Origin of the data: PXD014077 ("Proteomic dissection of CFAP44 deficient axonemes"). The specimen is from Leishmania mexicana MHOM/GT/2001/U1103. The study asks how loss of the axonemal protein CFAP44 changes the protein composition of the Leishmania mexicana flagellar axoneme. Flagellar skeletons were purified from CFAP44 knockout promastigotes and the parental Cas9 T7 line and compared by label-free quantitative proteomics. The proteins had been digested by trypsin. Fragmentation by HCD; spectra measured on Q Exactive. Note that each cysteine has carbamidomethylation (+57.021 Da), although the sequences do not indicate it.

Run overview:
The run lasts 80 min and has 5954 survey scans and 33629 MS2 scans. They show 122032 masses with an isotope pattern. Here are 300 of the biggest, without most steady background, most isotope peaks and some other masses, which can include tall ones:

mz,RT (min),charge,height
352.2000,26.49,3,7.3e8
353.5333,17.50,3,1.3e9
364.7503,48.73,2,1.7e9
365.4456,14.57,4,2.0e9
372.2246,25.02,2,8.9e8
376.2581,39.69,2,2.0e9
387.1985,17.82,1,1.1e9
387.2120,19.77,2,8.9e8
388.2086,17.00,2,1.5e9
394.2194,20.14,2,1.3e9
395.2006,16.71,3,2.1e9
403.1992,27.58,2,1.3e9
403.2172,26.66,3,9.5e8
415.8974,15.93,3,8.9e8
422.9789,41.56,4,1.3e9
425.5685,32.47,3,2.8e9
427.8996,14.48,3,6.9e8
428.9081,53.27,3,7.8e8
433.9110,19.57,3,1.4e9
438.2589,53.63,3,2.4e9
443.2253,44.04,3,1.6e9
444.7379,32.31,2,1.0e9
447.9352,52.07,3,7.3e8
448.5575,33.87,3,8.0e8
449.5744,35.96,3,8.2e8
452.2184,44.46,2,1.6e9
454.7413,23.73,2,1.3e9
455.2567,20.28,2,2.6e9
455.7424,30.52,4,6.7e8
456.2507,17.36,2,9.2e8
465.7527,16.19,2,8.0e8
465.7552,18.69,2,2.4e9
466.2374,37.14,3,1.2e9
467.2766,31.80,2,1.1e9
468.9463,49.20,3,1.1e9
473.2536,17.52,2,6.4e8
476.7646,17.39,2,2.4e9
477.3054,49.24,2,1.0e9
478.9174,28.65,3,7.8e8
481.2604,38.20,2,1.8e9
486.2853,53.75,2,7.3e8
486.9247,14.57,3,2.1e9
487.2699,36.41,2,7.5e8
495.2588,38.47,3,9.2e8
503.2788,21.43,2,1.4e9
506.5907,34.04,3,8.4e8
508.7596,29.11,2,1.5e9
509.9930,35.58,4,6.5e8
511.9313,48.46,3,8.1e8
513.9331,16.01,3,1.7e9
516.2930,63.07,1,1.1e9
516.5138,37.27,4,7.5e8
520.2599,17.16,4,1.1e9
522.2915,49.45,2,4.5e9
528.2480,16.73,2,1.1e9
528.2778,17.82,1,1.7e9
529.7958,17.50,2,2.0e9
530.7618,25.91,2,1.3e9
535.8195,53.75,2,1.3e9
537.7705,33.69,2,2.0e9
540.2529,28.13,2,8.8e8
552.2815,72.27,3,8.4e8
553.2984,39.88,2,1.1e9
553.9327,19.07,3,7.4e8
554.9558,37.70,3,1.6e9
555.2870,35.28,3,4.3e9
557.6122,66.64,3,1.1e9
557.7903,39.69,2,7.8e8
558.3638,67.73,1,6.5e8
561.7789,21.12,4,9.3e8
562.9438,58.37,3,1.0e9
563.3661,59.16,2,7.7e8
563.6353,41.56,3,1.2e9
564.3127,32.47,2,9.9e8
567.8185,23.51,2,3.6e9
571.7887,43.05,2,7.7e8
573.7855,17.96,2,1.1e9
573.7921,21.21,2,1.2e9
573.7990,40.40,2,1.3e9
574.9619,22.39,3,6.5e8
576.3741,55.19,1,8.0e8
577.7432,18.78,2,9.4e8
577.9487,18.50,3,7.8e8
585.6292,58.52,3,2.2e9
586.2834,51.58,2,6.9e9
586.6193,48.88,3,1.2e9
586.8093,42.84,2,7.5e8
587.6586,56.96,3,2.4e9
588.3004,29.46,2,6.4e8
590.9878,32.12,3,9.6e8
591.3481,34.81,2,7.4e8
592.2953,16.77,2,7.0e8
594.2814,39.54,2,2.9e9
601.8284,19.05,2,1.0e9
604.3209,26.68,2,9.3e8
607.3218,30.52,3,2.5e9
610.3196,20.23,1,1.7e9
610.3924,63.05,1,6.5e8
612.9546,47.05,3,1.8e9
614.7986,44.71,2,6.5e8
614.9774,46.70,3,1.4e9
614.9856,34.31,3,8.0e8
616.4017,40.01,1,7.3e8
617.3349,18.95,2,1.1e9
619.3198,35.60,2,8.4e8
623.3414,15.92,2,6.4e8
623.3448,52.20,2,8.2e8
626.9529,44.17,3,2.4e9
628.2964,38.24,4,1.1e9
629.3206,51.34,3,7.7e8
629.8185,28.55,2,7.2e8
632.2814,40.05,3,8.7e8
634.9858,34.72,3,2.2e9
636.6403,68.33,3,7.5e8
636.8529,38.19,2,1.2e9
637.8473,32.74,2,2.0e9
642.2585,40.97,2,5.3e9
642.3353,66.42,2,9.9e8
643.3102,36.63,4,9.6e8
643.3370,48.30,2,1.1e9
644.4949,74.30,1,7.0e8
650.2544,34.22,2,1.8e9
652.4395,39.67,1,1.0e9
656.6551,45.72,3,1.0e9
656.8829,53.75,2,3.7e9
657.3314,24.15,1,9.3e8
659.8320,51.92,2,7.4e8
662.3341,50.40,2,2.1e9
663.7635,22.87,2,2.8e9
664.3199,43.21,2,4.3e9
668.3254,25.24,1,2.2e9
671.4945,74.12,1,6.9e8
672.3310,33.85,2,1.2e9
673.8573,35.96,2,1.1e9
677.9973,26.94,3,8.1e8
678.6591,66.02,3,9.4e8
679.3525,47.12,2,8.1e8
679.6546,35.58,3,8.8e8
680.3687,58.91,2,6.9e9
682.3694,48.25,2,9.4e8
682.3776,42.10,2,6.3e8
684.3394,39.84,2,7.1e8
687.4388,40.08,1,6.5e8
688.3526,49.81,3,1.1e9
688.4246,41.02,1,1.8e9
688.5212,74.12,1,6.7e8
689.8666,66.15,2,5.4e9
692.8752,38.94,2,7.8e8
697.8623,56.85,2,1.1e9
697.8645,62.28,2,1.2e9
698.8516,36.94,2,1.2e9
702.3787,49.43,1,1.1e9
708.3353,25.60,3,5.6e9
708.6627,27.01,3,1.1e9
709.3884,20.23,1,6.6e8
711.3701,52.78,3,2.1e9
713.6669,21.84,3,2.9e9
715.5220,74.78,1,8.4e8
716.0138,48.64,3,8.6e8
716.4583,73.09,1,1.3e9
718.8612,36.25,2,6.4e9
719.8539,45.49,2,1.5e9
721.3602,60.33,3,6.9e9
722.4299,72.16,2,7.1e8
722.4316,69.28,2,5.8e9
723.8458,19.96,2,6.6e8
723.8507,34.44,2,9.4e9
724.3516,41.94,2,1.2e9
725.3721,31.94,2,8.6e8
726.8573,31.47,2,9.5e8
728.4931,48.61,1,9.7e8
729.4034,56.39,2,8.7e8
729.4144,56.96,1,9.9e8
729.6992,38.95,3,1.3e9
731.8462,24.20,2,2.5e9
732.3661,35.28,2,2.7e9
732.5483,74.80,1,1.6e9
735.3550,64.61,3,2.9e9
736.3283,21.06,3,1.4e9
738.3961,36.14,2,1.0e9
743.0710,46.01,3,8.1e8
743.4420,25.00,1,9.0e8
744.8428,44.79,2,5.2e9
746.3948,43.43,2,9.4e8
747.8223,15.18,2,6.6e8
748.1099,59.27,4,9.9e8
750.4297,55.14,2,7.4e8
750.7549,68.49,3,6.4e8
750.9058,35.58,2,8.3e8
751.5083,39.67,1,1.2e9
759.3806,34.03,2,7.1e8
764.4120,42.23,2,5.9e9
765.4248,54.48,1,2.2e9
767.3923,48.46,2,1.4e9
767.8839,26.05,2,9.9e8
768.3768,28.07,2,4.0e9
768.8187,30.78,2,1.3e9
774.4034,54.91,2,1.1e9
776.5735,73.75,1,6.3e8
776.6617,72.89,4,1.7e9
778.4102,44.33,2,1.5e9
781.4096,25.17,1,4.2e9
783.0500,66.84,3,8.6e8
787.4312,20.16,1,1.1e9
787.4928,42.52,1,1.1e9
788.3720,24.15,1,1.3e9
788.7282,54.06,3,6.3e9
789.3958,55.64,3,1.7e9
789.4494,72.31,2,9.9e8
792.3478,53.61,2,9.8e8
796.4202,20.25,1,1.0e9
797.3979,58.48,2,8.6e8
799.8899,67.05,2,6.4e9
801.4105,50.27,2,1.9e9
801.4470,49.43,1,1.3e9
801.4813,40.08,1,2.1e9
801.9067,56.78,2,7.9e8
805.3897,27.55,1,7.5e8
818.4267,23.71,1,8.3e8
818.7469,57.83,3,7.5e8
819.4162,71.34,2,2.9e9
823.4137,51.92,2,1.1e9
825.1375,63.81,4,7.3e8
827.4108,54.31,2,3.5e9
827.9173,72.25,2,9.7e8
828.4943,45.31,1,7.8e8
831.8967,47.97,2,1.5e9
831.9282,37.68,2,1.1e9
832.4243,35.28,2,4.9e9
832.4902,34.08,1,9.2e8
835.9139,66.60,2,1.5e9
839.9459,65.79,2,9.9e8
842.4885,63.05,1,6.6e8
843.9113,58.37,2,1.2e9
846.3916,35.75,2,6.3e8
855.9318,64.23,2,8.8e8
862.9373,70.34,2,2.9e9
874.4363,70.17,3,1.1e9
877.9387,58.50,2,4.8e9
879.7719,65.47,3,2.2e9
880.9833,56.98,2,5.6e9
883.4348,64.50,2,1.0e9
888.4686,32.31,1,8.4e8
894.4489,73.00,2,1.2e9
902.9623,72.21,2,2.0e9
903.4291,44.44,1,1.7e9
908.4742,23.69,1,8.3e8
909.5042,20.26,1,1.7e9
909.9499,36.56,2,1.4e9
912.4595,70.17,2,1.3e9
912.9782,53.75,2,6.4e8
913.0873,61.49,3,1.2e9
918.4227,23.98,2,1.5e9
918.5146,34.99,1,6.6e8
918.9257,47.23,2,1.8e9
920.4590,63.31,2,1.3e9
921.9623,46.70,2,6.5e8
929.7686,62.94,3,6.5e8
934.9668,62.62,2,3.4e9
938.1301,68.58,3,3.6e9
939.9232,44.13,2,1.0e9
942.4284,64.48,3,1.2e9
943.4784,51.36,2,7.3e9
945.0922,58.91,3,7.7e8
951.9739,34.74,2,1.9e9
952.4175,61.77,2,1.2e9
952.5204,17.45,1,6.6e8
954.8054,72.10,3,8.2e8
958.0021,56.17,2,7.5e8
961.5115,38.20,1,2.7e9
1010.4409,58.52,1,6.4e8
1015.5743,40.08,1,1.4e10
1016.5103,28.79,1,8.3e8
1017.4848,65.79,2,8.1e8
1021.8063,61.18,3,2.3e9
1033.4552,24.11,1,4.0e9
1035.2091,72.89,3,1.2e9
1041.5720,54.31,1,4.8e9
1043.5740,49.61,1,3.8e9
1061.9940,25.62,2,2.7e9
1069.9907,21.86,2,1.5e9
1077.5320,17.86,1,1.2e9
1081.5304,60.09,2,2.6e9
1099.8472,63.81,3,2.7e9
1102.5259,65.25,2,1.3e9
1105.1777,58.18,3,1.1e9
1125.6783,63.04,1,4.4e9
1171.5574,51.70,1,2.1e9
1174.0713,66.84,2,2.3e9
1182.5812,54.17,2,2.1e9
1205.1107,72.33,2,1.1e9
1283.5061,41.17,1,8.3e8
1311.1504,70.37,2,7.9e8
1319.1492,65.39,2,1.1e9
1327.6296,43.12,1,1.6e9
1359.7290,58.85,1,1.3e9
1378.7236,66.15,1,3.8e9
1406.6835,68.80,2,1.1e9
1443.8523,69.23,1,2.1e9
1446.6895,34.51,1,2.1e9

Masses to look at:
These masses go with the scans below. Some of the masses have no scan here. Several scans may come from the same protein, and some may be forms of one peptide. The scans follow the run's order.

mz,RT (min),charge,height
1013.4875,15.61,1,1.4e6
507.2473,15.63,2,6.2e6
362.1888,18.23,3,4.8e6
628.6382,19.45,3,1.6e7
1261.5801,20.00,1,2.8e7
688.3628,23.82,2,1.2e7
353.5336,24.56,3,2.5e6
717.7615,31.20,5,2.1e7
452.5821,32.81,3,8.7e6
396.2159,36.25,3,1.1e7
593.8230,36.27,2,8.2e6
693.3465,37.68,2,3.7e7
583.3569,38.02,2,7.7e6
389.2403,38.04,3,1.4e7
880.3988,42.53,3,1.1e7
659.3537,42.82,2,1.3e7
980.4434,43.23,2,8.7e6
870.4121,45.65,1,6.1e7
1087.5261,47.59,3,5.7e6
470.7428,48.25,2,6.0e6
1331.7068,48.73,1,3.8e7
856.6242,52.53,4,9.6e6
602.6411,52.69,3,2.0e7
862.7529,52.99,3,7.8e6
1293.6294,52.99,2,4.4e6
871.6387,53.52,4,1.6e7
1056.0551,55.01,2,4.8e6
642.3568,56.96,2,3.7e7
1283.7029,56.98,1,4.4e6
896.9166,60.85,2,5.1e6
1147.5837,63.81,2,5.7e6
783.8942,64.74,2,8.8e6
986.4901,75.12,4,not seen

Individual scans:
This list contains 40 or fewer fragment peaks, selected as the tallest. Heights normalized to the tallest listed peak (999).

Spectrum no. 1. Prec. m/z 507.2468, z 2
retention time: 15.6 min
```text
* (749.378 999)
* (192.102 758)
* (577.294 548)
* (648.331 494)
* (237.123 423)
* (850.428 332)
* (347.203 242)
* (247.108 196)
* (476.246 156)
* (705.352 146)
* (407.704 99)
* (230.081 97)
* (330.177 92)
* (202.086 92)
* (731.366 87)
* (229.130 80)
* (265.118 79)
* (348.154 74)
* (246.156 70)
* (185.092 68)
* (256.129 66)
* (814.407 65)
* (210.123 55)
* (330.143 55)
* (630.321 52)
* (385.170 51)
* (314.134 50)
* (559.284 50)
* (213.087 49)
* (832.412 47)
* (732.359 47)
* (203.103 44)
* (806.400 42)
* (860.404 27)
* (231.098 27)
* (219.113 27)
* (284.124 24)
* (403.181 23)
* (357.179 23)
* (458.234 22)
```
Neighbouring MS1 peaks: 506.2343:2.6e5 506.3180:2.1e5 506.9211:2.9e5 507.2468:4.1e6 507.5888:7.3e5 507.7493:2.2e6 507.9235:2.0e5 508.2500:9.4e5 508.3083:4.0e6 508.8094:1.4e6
Match: YTTATETAR (very high)
Peak labels: 749.38 is y7 | 577.29 is y5 | 648.33 is y6 | 237.12 is a2 | 850.43 is y8 | 347.20 is y3 | 247.11 is b2-18 | 476.25 is y4 | 330.18 is y3-17 | 731.37 is y7-18 | 229.13 is y2-17 | 265.12 is b2 | 348.15 is b3-18 | 246.16 is y2 | 185.09 is int(TT-18) | 630.32 is y6-18 | 559.28 is y5-18 | 213.09 is int(TE-18) | 832.41 is y8-18 | 732.36 is y7-17 | 203.10 is int(TT) | 231.10 is int(TE) | 403.18 is int(TATE) | 458.23 is y4-18

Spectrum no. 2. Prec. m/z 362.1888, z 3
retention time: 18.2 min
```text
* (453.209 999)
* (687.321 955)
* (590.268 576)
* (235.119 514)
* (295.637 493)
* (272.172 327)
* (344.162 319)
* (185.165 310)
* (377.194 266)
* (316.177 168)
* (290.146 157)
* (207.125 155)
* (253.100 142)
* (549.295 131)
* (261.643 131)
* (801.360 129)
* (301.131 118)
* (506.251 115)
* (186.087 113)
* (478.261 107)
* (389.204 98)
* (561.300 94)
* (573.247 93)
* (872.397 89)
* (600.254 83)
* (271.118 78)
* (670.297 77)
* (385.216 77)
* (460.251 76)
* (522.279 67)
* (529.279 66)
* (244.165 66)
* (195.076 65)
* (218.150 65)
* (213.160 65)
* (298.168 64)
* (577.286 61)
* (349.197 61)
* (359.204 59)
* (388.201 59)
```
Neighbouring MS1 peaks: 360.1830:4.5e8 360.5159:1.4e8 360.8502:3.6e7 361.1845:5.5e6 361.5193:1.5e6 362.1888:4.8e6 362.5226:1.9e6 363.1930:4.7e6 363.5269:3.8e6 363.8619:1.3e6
Match: IVANPHYDR (very high)
Peak labels: 453.21 is y3 | 687.32 is y5 | 590.27 is y4 | 235.12 is int(PH) | 295.64 is y4(2+) | 344.16 is y5(2+) | 185.17 is a2 | 290.15 is y2 | 207.13 is int(PH-28) | 801.36 is y6 | 301.13 is int(HY) | 186.09 is int(AN) | 478.26 is b5-17 | 389.20 is b7-18(2+) | 573.25 is y4-17 | 872.40 is y7 | 670.30 is y5-17 | 213.16 is b2

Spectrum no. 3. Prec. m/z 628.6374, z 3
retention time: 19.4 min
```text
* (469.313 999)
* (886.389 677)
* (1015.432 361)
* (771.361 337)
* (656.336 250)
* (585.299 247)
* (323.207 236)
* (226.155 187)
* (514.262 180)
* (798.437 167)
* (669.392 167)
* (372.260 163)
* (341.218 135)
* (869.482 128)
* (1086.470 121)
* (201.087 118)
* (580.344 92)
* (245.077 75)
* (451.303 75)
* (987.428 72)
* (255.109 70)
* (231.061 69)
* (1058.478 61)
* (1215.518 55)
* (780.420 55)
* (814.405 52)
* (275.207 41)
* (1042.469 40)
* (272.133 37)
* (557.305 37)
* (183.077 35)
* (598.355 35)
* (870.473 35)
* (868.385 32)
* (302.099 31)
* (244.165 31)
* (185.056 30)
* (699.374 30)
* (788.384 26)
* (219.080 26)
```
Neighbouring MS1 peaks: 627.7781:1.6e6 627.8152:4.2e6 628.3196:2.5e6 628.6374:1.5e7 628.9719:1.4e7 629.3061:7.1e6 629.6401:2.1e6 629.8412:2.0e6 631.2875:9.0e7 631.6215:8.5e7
Match: DRIEAADDEAEAEPPKK (very high)
Peak labels: 469.31 is y4 | 886.39 is b8 | 1015.43 is b9 | 771.36 is b7 | 656.34 is b6 | 585.30 is b5 | 323.21 is int(PPK) | 226.16 is int(PK) | 514.26 is b4 | 798.44 is y7 | 669.39 is y6 | 372.26 is y3 | 1086.47 is b10 | 201.09 is int(EA) | 580.34 is y5-18 | 245.08 is int(DE) | 451.30 is y4-18 | 255.11 is b2-17 | 231.06 is int(DD) | 1058.48 is a10 | 1215.52 is b11 | 780.42 is y7-18 | 275.21 is y2 | 272.13 is b2 | 557.31 is a5 | 183.08 is int(EA-18) | 598.36 is y5 | 868.39 is b8-18 | 302.10 is int(ADD)

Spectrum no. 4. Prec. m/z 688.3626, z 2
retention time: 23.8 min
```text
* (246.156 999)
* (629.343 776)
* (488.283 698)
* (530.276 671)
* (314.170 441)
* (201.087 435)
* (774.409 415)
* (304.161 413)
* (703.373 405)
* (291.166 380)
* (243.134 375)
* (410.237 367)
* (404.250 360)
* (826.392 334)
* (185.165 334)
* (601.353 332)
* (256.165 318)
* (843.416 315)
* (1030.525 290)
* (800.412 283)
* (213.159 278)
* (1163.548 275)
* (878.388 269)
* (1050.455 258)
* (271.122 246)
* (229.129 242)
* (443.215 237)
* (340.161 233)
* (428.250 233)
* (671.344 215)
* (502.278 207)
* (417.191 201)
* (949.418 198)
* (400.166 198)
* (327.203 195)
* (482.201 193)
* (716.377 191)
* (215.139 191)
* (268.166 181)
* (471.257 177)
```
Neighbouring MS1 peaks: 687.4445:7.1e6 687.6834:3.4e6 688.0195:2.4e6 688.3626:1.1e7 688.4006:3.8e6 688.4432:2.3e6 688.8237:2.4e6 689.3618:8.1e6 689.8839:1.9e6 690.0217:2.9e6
Match: LVLTASDEKDER (high)
Peak labels: 304.16 is y2 | 185.17 is a2 | 213.16 is b2 | 1163.55 is y10 | 878.39 is y7 | 1050.46 is y9 | 949.42 is y8

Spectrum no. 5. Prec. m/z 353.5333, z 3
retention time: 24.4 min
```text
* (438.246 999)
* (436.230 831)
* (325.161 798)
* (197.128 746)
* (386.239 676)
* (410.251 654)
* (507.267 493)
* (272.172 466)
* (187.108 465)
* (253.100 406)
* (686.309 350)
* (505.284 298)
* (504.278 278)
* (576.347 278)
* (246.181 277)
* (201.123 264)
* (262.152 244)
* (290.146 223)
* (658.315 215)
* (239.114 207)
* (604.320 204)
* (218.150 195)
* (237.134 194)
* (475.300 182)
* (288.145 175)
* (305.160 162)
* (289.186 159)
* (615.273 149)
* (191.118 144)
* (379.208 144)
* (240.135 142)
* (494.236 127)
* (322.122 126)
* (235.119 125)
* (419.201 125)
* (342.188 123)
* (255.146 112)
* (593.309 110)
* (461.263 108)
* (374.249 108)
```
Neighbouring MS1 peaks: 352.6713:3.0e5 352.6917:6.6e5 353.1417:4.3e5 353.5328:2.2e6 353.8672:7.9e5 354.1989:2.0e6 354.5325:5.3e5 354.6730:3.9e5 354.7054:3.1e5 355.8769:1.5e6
Match: QGRLPAGGFR (very high)
Peak labels: 438.25 is b4-17 | 436.23 is y4 | 325.16 is b3-17 | 507.27 is y5 | 604.32 is y6 | 305.16 is y2-17 | 379.21 is y3 | 419.20 is y4-17 | 342.19 is b3

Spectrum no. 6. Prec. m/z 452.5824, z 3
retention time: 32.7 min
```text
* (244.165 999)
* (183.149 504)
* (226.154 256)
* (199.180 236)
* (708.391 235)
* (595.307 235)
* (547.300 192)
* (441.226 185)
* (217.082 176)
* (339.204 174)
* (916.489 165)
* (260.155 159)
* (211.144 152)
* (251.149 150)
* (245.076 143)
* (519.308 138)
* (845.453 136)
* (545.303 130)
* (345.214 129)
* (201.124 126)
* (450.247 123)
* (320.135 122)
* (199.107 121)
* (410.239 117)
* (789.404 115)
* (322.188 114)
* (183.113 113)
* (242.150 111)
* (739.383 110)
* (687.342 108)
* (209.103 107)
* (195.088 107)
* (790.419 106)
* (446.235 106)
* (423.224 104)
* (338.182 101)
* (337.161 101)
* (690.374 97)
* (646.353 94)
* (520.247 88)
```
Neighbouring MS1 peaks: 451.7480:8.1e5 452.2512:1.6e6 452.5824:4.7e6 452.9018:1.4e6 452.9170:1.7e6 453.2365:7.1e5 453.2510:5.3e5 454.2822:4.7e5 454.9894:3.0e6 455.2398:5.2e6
Match: TPIQAHLSYTPK (very high)
Peak labels: 244.17 is y2 | 226.15 is y2-18 | 708.39 is y6 | 595.31 is y5 | 547.30 is int(PIQAH) | 339.20 is int(PIQ) | 916.49 is y8 | 845.45 is y7 | 345.21 is y3 | 450.25 is int(IQAH) | 199.11 is b2 | 410.24 is int(PIQA) | 322.19 is int(AHL) | 423.22 is y7(2+) | 338.18 is int(HLS) | 337.16 is int(QAH) | 690.37 is y6-18

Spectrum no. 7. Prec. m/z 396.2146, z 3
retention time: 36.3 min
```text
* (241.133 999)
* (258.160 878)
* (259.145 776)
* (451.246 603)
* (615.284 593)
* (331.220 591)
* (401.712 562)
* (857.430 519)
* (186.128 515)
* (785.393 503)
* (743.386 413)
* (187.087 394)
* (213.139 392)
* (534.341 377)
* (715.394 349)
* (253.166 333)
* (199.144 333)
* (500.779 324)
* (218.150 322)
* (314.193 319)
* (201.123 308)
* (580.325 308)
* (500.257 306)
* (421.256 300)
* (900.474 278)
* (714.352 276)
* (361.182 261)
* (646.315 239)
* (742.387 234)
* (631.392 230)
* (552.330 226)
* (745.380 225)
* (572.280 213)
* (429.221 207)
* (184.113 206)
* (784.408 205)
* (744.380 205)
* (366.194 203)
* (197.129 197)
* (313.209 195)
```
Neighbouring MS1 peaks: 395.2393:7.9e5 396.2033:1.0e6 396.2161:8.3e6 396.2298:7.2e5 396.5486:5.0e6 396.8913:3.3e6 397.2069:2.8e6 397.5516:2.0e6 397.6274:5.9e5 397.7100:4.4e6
Match: WVVAVDADRR (very high)
Peak labels: 258.16 is a2 | 259.15 is y4(2+) | 451.25 is y8(2+) | 615.28 is y5-17 | 331.22 is y2 | 401.71 is y7(2+) | 785.39 is y7-17 | 199.14 is int(VV) | 500.78 is y9(2+) | 314.19 is y2-17 | 500.26 is y4-17 | 714.35 is y6-17 | 429.22 is y3-17 | 784.41 is y7-18 | 366.19 is y6(2+) | 313.21 is y2-18

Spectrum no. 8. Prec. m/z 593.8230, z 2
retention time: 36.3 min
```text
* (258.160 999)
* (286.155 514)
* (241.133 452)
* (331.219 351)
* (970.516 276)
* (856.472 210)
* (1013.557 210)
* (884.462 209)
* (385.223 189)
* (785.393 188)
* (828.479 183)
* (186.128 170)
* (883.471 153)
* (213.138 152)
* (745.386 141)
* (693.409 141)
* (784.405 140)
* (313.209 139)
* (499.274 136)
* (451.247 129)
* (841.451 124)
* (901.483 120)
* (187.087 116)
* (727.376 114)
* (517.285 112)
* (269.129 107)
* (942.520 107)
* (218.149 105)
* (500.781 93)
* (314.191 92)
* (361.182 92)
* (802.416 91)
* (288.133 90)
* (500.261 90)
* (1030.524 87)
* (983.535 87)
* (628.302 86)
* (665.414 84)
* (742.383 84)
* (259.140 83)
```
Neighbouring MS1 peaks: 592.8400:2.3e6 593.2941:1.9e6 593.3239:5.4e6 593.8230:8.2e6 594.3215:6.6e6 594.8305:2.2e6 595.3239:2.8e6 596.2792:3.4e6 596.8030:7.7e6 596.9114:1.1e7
The same neutral mass as scan 7, at another charge and at about the same time. Recurring here: scan 7's y2, y8(2+) and y9(2+).
Match: WVVAVDADRR (very high)
Peak labels: 258.16 is a2 | 286.16 is b2 | 331.22 is y2 | 884.46 is y8-17 | 385.22 is b3 | 785.39 is y7-17 | 883.47 is y8-18 | 784.41 is y7-18 | 313.21 is y2-18 | 499.27 is y4-18 | 451.25 is y8(2+) | 901.48 is y8 | 517.29 is y4 | 500.78 is y9(2+) | 314.19 is y2-17 | 802.42 is y7 | 500.26 is y4-17 | 983.54 is y9-17

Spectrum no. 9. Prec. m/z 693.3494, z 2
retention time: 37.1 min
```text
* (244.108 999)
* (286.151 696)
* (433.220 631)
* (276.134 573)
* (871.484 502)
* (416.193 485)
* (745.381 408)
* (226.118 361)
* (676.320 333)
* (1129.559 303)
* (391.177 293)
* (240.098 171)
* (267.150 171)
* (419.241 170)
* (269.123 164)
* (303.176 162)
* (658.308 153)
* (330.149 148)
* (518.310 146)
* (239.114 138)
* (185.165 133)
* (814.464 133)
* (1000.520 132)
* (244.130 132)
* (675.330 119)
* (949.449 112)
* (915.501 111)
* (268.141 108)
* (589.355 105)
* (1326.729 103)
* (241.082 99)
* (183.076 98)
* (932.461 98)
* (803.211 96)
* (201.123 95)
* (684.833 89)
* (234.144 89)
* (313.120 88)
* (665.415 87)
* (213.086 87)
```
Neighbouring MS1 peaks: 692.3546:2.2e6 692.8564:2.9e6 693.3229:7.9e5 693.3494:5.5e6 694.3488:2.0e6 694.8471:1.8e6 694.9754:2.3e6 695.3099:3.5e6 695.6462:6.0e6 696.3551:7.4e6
Match: QQEEGPQAVIMR (very high)
Peak labels: 871.48 is y8 | 1129.56 is y10 | 240.10 is b2-17 | 419.24 is y3 | 518.31 is y4 | 239.11 is b2-18 | 814.46 is y7 | 1000.52 is y9 | 949.45 is b9-18 | 589.36 is y5 | 684.83 is prec-17(2+)

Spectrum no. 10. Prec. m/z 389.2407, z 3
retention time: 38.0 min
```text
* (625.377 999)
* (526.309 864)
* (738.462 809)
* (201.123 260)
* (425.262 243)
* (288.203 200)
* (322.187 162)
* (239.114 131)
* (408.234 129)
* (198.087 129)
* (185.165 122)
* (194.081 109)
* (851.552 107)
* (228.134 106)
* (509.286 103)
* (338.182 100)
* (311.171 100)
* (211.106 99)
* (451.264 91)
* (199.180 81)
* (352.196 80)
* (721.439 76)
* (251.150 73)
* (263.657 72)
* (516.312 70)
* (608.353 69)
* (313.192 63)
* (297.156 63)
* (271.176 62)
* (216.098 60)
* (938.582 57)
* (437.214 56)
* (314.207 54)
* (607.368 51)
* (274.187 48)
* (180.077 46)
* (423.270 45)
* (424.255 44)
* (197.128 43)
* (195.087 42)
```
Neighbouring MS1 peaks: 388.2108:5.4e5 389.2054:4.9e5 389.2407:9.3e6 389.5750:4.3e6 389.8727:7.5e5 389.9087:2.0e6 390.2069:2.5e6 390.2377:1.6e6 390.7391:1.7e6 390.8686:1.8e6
Match: VQSIIVTHLR (very high)
Peak labels: 625.38 is y5 | 526.31 is y4 | 738.46 is y6 | 201.12 is int(SI) | 425.26 is y3 | 288.20 is y2 | 239.11 is int(TH) | 408.23 is y3-17 | 198.09 is int(QS-18) | 851.55 is y7 | 228.13 is b2 | 509.29 is y4-17 | 338.18 is int(VTH) | 211.11 is b2-17 | 451.26 is int(IVTH) | 352.20 is int(THL) | 721.44 is y6-17 | 251.15 is int(HL) | 263.66 is y4(2+) | 608.35 is y5-17 | 313.19 is y5(2+) | 297.16 is b3-18 | 271.18 is y2-17 | 216.10 is int(QS) | 938.58 is y8 | 314.21 is int(SII) | 607.37 is y5-18

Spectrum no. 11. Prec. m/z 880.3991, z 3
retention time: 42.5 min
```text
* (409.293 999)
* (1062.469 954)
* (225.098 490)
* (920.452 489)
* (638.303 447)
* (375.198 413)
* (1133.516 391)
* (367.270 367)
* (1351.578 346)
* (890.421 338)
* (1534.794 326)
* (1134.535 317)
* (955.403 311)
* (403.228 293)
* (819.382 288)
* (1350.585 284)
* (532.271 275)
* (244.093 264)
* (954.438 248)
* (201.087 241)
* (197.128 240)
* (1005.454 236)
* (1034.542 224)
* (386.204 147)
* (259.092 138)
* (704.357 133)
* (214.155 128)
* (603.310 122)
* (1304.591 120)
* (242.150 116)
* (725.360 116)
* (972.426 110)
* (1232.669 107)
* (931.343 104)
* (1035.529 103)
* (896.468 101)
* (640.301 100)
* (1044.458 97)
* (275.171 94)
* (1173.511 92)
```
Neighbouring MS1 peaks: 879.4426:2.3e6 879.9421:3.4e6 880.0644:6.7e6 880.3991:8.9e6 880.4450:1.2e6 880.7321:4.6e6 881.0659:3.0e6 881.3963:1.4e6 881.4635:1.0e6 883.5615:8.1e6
Match: QIADTEENAAEYGLAGDADTAEQGAK picked at isotope +1 (high)
Peak labels: 1062.47 is y11 | 1133.52 is y12 | 890.42 is y9 | 955.40 is b9-17 | 403.23 is y4 | 819.38 is y8 | 532.27 is y5 | 244.09 is int(AGD) | 1005.45 is y10 | 386.20 is y4-17 | 704.36 is y7 | 214.16 is a2 | 603.31 is y6 | 242.15 is b2 | 972.43 is b9 | 1044.46 is y11-18 | 275.17 is y3

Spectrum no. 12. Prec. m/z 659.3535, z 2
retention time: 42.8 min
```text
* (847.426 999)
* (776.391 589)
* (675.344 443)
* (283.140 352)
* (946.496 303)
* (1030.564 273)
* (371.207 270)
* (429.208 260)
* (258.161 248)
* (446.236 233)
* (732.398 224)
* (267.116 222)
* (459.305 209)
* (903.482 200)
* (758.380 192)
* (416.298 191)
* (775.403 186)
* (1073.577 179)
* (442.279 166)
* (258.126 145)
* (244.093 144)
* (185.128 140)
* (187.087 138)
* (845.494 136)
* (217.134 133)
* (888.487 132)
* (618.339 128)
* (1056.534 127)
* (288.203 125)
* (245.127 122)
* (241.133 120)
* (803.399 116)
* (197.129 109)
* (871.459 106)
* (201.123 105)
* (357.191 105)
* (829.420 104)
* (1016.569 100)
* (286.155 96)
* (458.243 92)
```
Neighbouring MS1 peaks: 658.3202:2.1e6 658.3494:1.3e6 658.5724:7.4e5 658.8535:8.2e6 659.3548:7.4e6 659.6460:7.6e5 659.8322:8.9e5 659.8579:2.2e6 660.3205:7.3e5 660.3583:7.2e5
Match: LAWVATGATPSSR picked at isotope +1 (high)
Peak labels: 847.43 is y9 | 776.39 is y8 | 675.34 is y7 | 946.50 is y10 | 371.21 is b3 | 429.21 is y4-17 | 258.16 is int(WV-28) | 446.24 is y4 | 758.38 is y8-18 | 258.13 is int(AW) | 185.13 is b2 | 245.13 is y2-17 | 871.46 is b9 | 357.19 is int(AWV) | 829.42 is y9-18 | 286.16 is int(WV) | 458.24 is int(WVAT)

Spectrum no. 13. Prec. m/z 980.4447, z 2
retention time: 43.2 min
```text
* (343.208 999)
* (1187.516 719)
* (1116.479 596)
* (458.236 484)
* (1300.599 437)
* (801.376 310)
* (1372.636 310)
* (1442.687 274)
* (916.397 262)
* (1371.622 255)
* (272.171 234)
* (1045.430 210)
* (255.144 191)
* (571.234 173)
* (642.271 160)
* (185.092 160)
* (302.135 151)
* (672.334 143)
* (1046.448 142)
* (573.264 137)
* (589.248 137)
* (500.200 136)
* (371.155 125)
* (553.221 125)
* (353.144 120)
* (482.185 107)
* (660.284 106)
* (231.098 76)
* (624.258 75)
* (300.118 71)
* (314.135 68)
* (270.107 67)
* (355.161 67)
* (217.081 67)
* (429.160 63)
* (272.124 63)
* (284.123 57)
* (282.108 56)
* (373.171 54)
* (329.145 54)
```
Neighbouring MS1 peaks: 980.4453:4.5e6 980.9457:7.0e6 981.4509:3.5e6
Match: ADTTEAALAAEDEVDDAPR (very high)
Peak labels: 343.21 is y3 | 1187.52 is y11 | 1116.48 is y10 | 458.24 is y4 | 1300.60 is y12 | 801.38 is y7 | 1372.64 is y13 M+1 | 1442.69 is y14 | 916.40 is y8 | 1371.62 is y13 | 272.17 is y2 | 1045.43 is y9 | 255.14 is y2-17 | 571.23 is b6-18 | 642.27 is b7-18 | 302.14 is int(TEA) | 672.33 is y6 | 573.26 is y5 | 589.25 is b6 | 500.20 is b5-18 | 371.16 is b4-18 | 660.28 is b7 | 231.10 is int(TE) | 270.11 is b3-18 | 217.08 is int(DT) | 272.12 is int(EAA) | 284.12 is int(DAP) | 373.17 is int(TEAA)

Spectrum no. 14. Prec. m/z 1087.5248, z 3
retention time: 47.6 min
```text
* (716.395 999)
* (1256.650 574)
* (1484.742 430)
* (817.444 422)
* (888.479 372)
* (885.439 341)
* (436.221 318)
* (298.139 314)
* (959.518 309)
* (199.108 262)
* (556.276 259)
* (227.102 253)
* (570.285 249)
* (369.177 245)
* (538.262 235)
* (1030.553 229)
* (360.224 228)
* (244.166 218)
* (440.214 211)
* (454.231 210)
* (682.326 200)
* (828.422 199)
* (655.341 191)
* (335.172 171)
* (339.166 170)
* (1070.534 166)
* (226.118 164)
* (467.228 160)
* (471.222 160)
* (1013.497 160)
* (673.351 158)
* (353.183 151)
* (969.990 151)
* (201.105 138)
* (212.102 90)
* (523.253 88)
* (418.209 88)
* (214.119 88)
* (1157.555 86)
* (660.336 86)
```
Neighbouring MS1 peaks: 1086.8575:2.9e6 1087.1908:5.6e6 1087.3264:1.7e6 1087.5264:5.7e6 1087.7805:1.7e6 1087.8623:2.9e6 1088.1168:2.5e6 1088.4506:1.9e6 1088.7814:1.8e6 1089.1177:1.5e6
Match: AAATSTAVMTEAESPPGTTPMPEAAATPSTANVK picked at isotope +2 (high)
Peak labels: 716.40 is y7 | 1256.65 is y13 | 1484.74 is y15 | 817.44 is y8 | 888.48 is y9 | 298.14 is int(PEA) | 959.52 is y10 | 199.11 is int(TP) | 556.28 is b7-18 | 227.10 is int(PE) | 570.29 is int(PSTANV) | 369.18 is int(PEAA) | 1030.55 is y11 | 360.22 is y3 | 440.21 is int(PEAAA) | 454.23 is int(PPGTT) | 655.34 is b8-18 | 339.17 is int(SPPG) | 471.22 is int(PSTAN) | 673.35 is b8 | 353.18 is int(PPGT) | 214.12 is b3

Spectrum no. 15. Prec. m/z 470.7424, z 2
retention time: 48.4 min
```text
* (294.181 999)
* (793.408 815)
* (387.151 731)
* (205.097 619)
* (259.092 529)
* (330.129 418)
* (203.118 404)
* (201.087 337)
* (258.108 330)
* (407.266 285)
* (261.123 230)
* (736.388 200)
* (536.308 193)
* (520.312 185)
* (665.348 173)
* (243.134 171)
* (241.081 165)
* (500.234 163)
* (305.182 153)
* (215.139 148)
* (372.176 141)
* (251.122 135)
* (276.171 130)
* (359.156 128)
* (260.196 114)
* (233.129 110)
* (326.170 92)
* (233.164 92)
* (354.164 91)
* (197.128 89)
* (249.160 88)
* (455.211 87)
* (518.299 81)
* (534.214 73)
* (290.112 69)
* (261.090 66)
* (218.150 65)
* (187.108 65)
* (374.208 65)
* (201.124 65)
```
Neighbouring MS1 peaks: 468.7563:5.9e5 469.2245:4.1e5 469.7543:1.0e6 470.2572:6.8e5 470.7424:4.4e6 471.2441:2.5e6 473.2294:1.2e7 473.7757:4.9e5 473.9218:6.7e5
Match: FGAEEIFK (very high)
Peak labels: 294.18 is y2 | 793.41 is y7 | 387.15 is int(GAEE) | 205.10 is b2 | 330.13 is int(AEE) | 258.11 is int(GAE) | 407.27 is y3 | 736.39 is y6 | 536.31 is y4 | 665.35 is y5 | 372.18 is int(EEI) | 276.17 is y2-18 | 354.16 is int(EEI-18) | 518.30 is y4-18 | 534.21 is b5

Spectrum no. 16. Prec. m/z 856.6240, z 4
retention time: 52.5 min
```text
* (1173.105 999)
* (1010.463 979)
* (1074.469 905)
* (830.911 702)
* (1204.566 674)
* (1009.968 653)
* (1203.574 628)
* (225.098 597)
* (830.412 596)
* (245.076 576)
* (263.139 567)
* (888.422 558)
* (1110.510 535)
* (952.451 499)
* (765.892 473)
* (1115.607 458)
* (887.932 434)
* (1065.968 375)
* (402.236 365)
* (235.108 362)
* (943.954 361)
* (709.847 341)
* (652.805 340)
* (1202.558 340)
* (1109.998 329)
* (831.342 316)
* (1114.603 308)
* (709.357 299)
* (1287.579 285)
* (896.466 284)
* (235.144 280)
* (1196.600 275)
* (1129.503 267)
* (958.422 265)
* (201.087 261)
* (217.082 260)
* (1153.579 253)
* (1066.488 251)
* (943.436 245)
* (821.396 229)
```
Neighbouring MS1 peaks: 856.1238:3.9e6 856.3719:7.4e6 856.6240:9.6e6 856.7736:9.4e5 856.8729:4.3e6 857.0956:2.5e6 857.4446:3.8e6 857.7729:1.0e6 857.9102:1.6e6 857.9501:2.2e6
Match: SKENNEEAGDEAEDEDELLTEVEQEERER picked at isotope +2 (high)
Peak labels: 1010.46 is y16(2+) M+1 | 1074.47 is y17(2+) | 830.91 is y13(2+) M+1 | 1009.97 is y16(2+) | 1203.57 is y9 | 830.41 is y13(2+) | 952.45 is y15(2+) | 765.89 is y12(2+) | 887.93 is y14(2+) | 1065.97 is y17-17(2+) | 652.81 is y10(2+) | 1110.00 is y18(2+) | 831.34 is b7 | 709.36 is y11(2+) | 1287.58 is y10-17 | 958.42 is y7-17 | 943.44 is y15-18(2+) | 821.40 is y13-18(2+)

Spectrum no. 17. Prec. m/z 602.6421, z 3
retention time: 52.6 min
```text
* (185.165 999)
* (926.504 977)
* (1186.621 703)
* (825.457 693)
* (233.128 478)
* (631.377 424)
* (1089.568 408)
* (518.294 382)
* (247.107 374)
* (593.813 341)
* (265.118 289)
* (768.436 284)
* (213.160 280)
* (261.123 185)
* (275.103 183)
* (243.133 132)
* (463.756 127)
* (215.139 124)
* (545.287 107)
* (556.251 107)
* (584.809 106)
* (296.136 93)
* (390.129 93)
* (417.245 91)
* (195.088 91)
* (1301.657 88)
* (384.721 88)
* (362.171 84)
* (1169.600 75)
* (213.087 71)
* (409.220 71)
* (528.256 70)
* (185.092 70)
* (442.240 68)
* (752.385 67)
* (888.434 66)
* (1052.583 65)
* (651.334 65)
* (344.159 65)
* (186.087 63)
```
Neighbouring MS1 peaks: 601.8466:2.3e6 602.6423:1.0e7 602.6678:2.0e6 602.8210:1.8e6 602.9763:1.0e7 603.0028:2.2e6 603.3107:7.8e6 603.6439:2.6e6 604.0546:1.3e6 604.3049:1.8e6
Match: VIEYDPYTGHLTLER (very high)
Peak labels: 185.17 is a2 | 926.50 is y8 | 1186.62 is y10 | 825.46 is y7 | 233.13 is int(PY-28) | 631.38 is y5 | 1089.57 is y9 | 518.29 is y4 | 247.11 is int(YT-18) | 593.81 is y10(2+) | 265.12 is int(YT) | 768.44 is y6 | 213.16 is b2 | 261.12 is int(PY) | 243.13 is int(IE) | 463.76 is y8(2+) | 215.14 is int(LT) | 545.29 is y9(2+) | 556.25 is int(PYTGH) | 584.81 is y10-18(2+) | 296.14 is int(TGH) | 417.25 is y3 | 195.09 is int(GH) | 1301.66 is y11 | 384.72 is y6(2+) | 362.17 is int(PYT) | 1169.60 is y10-17 | 213.09 is int(DP) | 409.22 is int(TGHL) | 185.09 is int(DP-28) | 344.16 is int(PYT-18)

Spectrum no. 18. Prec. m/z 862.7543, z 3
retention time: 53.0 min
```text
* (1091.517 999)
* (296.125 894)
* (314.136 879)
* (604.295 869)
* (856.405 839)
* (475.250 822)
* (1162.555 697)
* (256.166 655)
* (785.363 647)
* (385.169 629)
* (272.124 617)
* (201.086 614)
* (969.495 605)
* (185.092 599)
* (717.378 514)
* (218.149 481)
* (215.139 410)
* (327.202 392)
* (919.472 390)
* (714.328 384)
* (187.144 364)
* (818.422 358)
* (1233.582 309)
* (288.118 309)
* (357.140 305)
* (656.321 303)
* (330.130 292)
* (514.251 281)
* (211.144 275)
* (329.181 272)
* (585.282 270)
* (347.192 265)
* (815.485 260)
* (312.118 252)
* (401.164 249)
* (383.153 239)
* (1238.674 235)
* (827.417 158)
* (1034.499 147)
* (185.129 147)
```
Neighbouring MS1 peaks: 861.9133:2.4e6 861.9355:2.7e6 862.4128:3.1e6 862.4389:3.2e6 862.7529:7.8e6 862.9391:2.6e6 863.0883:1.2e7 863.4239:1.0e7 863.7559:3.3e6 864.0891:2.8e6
Match: AALAEEAEALPSEAAAGDTTIEGAEAK (very high)
Peak labels: 1091.52 is y11 | 296.13 is int(PSE-18) | 314.14 is int(PSE) | 604.30 is y6 | 856.41 is b9 | 475.25 is y5 | 1162.56 is y12 | 256.17 is b3 | 785.36 is b8 | 385.17 is int(PSEA) | 272.12 is int(AEA) | 201.09 is int(AE) | 969.50 is b10 | 185.09 is int(PS) | 717.38 is y7 | 218.15 is y2 | 215.14 is int(TI) | 327.20 is b4 | 919.47 is y9 | 187.14 is int(TI-28) | 818.42 is y8 | 1233.58 is y13 | 288.12 is int(SEA) | 656.32 is b7 | 330.13 is int(AEE) | 211.14 is int(LP) | 329.18 is y3-18 | 585.28 is b6 | 347.19 is y3 | 312.12 is int(AEE-18) | 401.16 is int(AEEA) | 1034.50 is y10 | 185.13 is int(AL)

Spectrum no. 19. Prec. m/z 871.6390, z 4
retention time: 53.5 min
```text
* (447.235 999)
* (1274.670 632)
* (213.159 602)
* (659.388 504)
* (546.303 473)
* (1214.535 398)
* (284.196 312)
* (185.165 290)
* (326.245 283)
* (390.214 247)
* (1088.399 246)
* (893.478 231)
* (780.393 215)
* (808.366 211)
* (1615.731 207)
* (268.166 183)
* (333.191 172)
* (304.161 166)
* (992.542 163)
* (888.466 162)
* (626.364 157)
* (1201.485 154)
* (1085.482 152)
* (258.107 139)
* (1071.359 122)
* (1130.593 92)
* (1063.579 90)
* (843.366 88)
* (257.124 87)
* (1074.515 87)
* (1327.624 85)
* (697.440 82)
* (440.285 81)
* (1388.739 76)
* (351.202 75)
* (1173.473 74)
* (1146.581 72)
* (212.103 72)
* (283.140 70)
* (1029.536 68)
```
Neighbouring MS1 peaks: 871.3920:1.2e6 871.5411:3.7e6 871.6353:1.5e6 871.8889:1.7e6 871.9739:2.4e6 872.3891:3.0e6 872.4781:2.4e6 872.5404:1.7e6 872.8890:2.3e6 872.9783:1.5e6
Match: QQHYEDDDGIQEAAPGLPDEEAADHALTDGFK picked at isotope +1 (low)
Peak labels: 1088.40 is b9 | 808.37 is y15(2+) | 1615.73 is y15 | 333.19 is y3-18 | 888.47 is y8 | 1201.49 is b10 | 1071.36 is b9-17 | 257.12 is b2 | 1074.52 is y10 | 351.20 is y3

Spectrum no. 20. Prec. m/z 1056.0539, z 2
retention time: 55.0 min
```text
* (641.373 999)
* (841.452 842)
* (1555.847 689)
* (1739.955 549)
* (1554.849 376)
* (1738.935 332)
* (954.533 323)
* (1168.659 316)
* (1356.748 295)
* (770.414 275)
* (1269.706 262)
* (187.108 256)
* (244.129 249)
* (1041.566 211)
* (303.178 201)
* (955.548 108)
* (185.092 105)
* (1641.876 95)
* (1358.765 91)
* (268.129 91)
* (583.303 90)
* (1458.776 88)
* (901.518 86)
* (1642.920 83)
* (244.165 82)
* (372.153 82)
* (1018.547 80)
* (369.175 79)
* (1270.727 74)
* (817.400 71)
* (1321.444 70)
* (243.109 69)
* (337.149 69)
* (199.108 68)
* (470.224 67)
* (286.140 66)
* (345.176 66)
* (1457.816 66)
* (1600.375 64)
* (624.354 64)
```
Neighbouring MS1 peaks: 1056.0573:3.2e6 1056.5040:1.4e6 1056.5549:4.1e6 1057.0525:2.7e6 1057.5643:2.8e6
Match: SVGEPSPTSTLTIAEPLQAGR (very high)
Peak labels: 641.37 is y6 | 841.45 is y8 | 1555.85 is y15 M+1 | 1554.85 is y15 | 1738.94 is y17 | 954.53 is y9 | 1168.66 is y11 | 1356.75 is y13 | 770.41 is y7 | 1269.71 is y12 | 187.11 is b2 | 244.13 is b3 | 303.18 is y3 | 185.09 is int(PS) | 1641.88 is y16 | 268.13 is int(VGE-18) | 199.11 is int(PT) | 470.22 is b5 | 286.14 is int(VGE) | 624.35 is y6-17

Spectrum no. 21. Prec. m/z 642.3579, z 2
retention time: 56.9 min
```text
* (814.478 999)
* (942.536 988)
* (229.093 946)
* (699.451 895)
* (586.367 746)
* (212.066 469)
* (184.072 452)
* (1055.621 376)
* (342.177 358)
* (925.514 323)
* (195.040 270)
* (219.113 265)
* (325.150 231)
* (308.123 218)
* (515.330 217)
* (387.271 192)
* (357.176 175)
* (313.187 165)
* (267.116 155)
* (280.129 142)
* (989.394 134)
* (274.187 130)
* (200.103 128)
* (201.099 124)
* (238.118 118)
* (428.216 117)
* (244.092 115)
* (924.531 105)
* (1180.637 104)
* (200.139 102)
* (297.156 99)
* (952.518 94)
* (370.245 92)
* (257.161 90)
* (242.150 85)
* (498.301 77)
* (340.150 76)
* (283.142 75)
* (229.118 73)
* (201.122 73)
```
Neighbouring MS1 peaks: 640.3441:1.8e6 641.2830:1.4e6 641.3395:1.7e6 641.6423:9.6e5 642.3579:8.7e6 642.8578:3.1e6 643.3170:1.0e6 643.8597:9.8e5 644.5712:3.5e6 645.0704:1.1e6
Match: NNLQDIAQLVR (very high)
Peak labels: 814.48 is y7 | 942.54 is y8 | 229.09 is b2 | 699.45 is y6 | 586.37 is y5 | 212.07 is b2-17 | 1055.62 is y9 | 342.18 is b3 | 925.51 is y8-17 | 325.15 is b3-17 | 515.33 is y4 | 387.27 is y3 | 357.18 is int(LQD) | 313.19 is int(IAQ) | 274.19 is y2 | 200.10 is int(AQ) | 201.10 is a2 | 428.22 is int(QDIA) | 244.09 is int(QD) | 924.53 is y8-18 | 370.25 is y3-17 | 257.16 is y2-17 | 242.15 is int(LQ) | 498.30 is y4-17 | 229.12 is int(DI) | 201.12 is int(DI-28)

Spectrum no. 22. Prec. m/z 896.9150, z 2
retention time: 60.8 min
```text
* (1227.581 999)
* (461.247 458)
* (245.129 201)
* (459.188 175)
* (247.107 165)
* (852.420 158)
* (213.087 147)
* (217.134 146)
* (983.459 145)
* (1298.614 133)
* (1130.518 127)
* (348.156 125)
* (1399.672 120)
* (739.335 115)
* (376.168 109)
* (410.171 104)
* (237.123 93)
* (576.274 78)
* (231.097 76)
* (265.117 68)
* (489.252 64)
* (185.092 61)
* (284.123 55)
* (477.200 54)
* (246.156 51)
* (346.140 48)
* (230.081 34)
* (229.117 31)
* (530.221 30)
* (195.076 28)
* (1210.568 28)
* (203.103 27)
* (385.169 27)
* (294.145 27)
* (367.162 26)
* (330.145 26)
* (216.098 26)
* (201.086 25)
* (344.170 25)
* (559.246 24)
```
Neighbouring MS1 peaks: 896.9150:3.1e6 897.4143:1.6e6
Match: ETYTAPFMLYDSQAR (very high)
Peak labels: 1227.58 is y10 | 461.25 is y4 | 245.13 is int(PF) | 247.11 is int(TY-18) | 852.42 is y7 | 213.09 is b2-18 | 217.13 is int(PF-28) | 983.46 is y8 | 1298.61 is y11 | 1130.52 is y9 | 1399.67 is y12 | 739.34 is y6 | 376.17 is int(PFM) | 237.12 is int(TY-28) | 576.27 is y5 | 231.10 is b2 | 265.12 is int(TY) | 489.25 is int(PFML) | 477.20 is b4-18 | 246.16 is y2 | 203.10 is a2 | 216.10 is int(SQ) | 559.25 is y5-17

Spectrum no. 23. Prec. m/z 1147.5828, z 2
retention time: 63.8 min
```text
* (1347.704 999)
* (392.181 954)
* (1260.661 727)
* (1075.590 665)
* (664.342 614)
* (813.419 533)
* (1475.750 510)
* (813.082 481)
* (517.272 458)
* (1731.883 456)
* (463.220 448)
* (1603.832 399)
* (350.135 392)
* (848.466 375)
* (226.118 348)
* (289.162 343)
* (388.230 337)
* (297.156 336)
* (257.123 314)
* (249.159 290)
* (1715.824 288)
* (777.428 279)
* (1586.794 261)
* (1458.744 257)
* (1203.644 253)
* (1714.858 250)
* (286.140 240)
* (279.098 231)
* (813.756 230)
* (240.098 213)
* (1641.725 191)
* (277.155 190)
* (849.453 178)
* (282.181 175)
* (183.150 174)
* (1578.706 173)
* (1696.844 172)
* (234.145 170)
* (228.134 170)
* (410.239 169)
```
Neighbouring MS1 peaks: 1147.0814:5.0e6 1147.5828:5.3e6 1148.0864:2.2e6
Match: LYDAVQQQSGGAGGLAIFEVNR picked at isotope +1 (very high)
Peak labels: 1347.70 is y14 | 392.18 is b3 | 1260.66 is y13 | 1075.59 is y10 | 664.34 is y5 | 1475.75 is y15 | 517.27 is y4 | 1731.88 is y17 | 463.22 is b4 | 1603.83 is y16 | 350.14 is int(YDA) | 848.47 is y7 | 289.16 is y2 | 388.23 is y3 | 257.12 is int(QQ) | 249.16 is a2 | 777.43 is y6 | 1586.79 is y16-17 | 1458.74 is y15-17 | 1203.64 is y12 | 1714.86 is y17-17 | 286.14 is int(DAV) | 279.10 is int(YD) | 277.16 is b2 | 228.13 is int(VQ)

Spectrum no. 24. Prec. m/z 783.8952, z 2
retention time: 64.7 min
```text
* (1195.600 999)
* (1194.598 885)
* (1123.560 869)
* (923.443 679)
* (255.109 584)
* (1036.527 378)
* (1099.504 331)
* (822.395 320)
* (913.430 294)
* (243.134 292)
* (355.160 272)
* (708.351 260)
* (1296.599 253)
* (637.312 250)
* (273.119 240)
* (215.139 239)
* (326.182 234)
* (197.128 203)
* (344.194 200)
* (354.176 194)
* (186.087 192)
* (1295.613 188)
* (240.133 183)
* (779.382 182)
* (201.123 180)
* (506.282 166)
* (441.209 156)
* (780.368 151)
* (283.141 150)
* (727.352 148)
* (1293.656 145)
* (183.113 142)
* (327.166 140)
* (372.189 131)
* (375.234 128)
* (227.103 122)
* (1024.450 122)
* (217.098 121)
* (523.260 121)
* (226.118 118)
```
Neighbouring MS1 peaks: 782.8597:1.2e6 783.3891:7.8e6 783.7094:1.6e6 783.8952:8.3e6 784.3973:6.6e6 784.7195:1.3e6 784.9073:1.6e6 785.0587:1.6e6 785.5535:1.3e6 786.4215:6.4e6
Match: AGGSVASLTNAMMSLR picked at isotope +1 (very high)
Peak labels: 1195.60 is y11 M+1 | 1194.60 is y11 | 1123.56 is y10 | 923.44 is y8 | 255.11 is b4-18 | 1036.53 is y9 | 822.40 is y7 | 708.35 is y6 | 637.31 is y5 | 273.12 is b4 | 215.14 is int(LT) | 197.13 is int(LT-18) | 344.19 is a5 | 354.18 is b5-18 | 186.09 is b3 | 201.12 is int(SL) | 1293.66 is y12 | 183.11 is int(SL-18) | 372.19 is b5 | 375.23 is y3

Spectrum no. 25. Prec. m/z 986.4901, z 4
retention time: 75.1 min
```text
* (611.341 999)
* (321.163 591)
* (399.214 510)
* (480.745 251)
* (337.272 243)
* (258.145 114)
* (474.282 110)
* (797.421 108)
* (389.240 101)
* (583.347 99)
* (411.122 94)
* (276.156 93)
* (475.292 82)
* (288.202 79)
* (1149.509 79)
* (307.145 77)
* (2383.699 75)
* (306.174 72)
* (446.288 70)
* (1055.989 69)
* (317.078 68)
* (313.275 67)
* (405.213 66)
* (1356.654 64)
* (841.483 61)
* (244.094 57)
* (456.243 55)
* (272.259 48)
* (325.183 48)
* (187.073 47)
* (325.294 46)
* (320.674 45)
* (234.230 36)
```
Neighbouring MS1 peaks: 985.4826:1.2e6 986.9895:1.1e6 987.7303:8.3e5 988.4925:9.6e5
Match: unknown

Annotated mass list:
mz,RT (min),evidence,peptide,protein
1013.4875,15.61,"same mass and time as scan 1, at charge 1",YTTATETAR,ADP/ATP translocase (E9APU4)
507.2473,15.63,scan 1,YTTATETAR,ADP/ATP translocase (E9APU4)
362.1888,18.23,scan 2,IVANPHYDR,Uncharacterized protein (E9B1P7)
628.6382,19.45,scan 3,DRIEAADDEAEAEPPKK,Uncharacterized protein (E9B1P7)
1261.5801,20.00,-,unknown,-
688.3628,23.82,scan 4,LVLTASDEKDER,ADP/ATP translocase (E9APU4)
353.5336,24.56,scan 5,QGRLPAGGFR,ADP/ATP translocase (E9APU4)
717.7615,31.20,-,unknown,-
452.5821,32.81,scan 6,TPIQAHLSYTPK,Uncharacterized protein (E9B1P7)
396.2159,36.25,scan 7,WVVAVDADRR,Uncharacterized protein (E9B1P7)
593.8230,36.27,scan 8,WVVAVDADRR,Uncharacterized protein (E9B1P7)
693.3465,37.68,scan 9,QQEEGPQAVIMR,Ribose-phosphate pyrophosphokinase (E9AMD0)
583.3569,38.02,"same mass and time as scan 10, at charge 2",VQSIIVTHLR,Uncharacterized protein (E9B1P7)
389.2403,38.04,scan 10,VQSIIVTHLR,Uncharacterized protein (E9B1P7)
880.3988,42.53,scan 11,QIADTEENAAEYGLAGDADTAEQGAK picked at isotope +1,Uncharacterized protein (E9B1P7)
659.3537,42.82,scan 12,LAWVATGATPSSR picked at isotope +1,-
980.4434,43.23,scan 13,ADTTEAALAAEDEVDDAPR,Uncharacterized protein (E9B1P7)
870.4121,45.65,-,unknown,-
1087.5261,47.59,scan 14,AAATSTAVMTEAESPPGTTPMPEAAATPSTANVK picked at isotope +2,Uncharacterized protein (E9B1P7)
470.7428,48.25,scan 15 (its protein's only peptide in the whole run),FGAEEIFK,Transcription activator (E9B407) (rests on one peptide)
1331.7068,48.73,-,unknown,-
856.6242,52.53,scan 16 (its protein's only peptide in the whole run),SKENNEEAGDEAEDEDELLTEVEQEERER picked at isotope +2,Transcription activator (E9B407) (rests on one peptide)
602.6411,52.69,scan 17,VIEYDPYTGHLTLER,Uncharacterized protein (E9B1P7)
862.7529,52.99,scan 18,AALAEEAEALPSEAAAGDTTIEGAEAK,Uncharacterized protein (E9B1P7)
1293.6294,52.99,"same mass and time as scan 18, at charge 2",AALAEEAEALPSEAAAGDTTIEGAEAK,Uncharacterized protein (E9B1P7)
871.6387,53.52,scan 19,QQHYEDDDGIQEAAPGLPDEEAADHALTDGFK picked at isotope +1 (uncertain),"Uncharacterized protein (E9B1P7), if the peptide is right"
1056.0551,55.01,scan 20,SVGEPSPTSTLTIAEPLQAGR,Ribose-phosphate pyrophosphokinase (E9AMD0)
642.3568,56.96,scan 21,NNLQDIAQLVR,Uncharacterized protein (E9B1P7)
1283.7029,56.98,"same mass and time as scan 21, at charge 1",NNLQDIAQLVR,Uncharacterized protein (E9B1P7)
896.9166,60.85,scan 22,ETYTAPFMLYDSQAR,Uncharacterized protein (E9B1P7)
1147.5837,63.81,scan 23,LYDAVQQQSGGAGGLAIFEVNR picked at isotope +1,Uncharacterized protein (E9B1P7)
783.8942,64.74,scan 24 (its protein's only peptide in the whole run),AGGSVASLTNAMMSLR picked at isotope +1,Transcription activator (E9B407) (rests on one peptide)
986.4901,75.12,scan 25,unknown,-

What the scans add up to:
- Scans 1, 4 and 5: 3 peptides of ADP/ATP translocase (LMXM_14_0990, E9APU4). These scans cover residues 84-93, 236-244 and 314-325 of its 376 residues.
- Scans 2, 3, 6, 7, 8, 10, 11, 13, 14, 17, 18, 21, 22 and 23: 13 peptides of Uncharacterized protein (LMXM_30_1000, E9B1P7). These scans cover residues 51-65, 67-75, 84-105, 213-223, 276-285, 289-322, 327-341, 375-396, 758-800, 878-904 and 984-1002 of its 1123 residues. Scan 19 may belong here too.
- Scans 9 and 20: 2 peptides of Ribose-phosphate pyrophosphokinase (LMXM_08_0510, E9AMD0). These scans cover residues 63-83 and 702-713 of its 838 residues.
- Scans 15, 16 and 24: 3 peptides of Transcription activator (LMXM_32_1700, E9B407). These scans cover residues 427-442, 647-654 and 880-908 of its 1098 residues.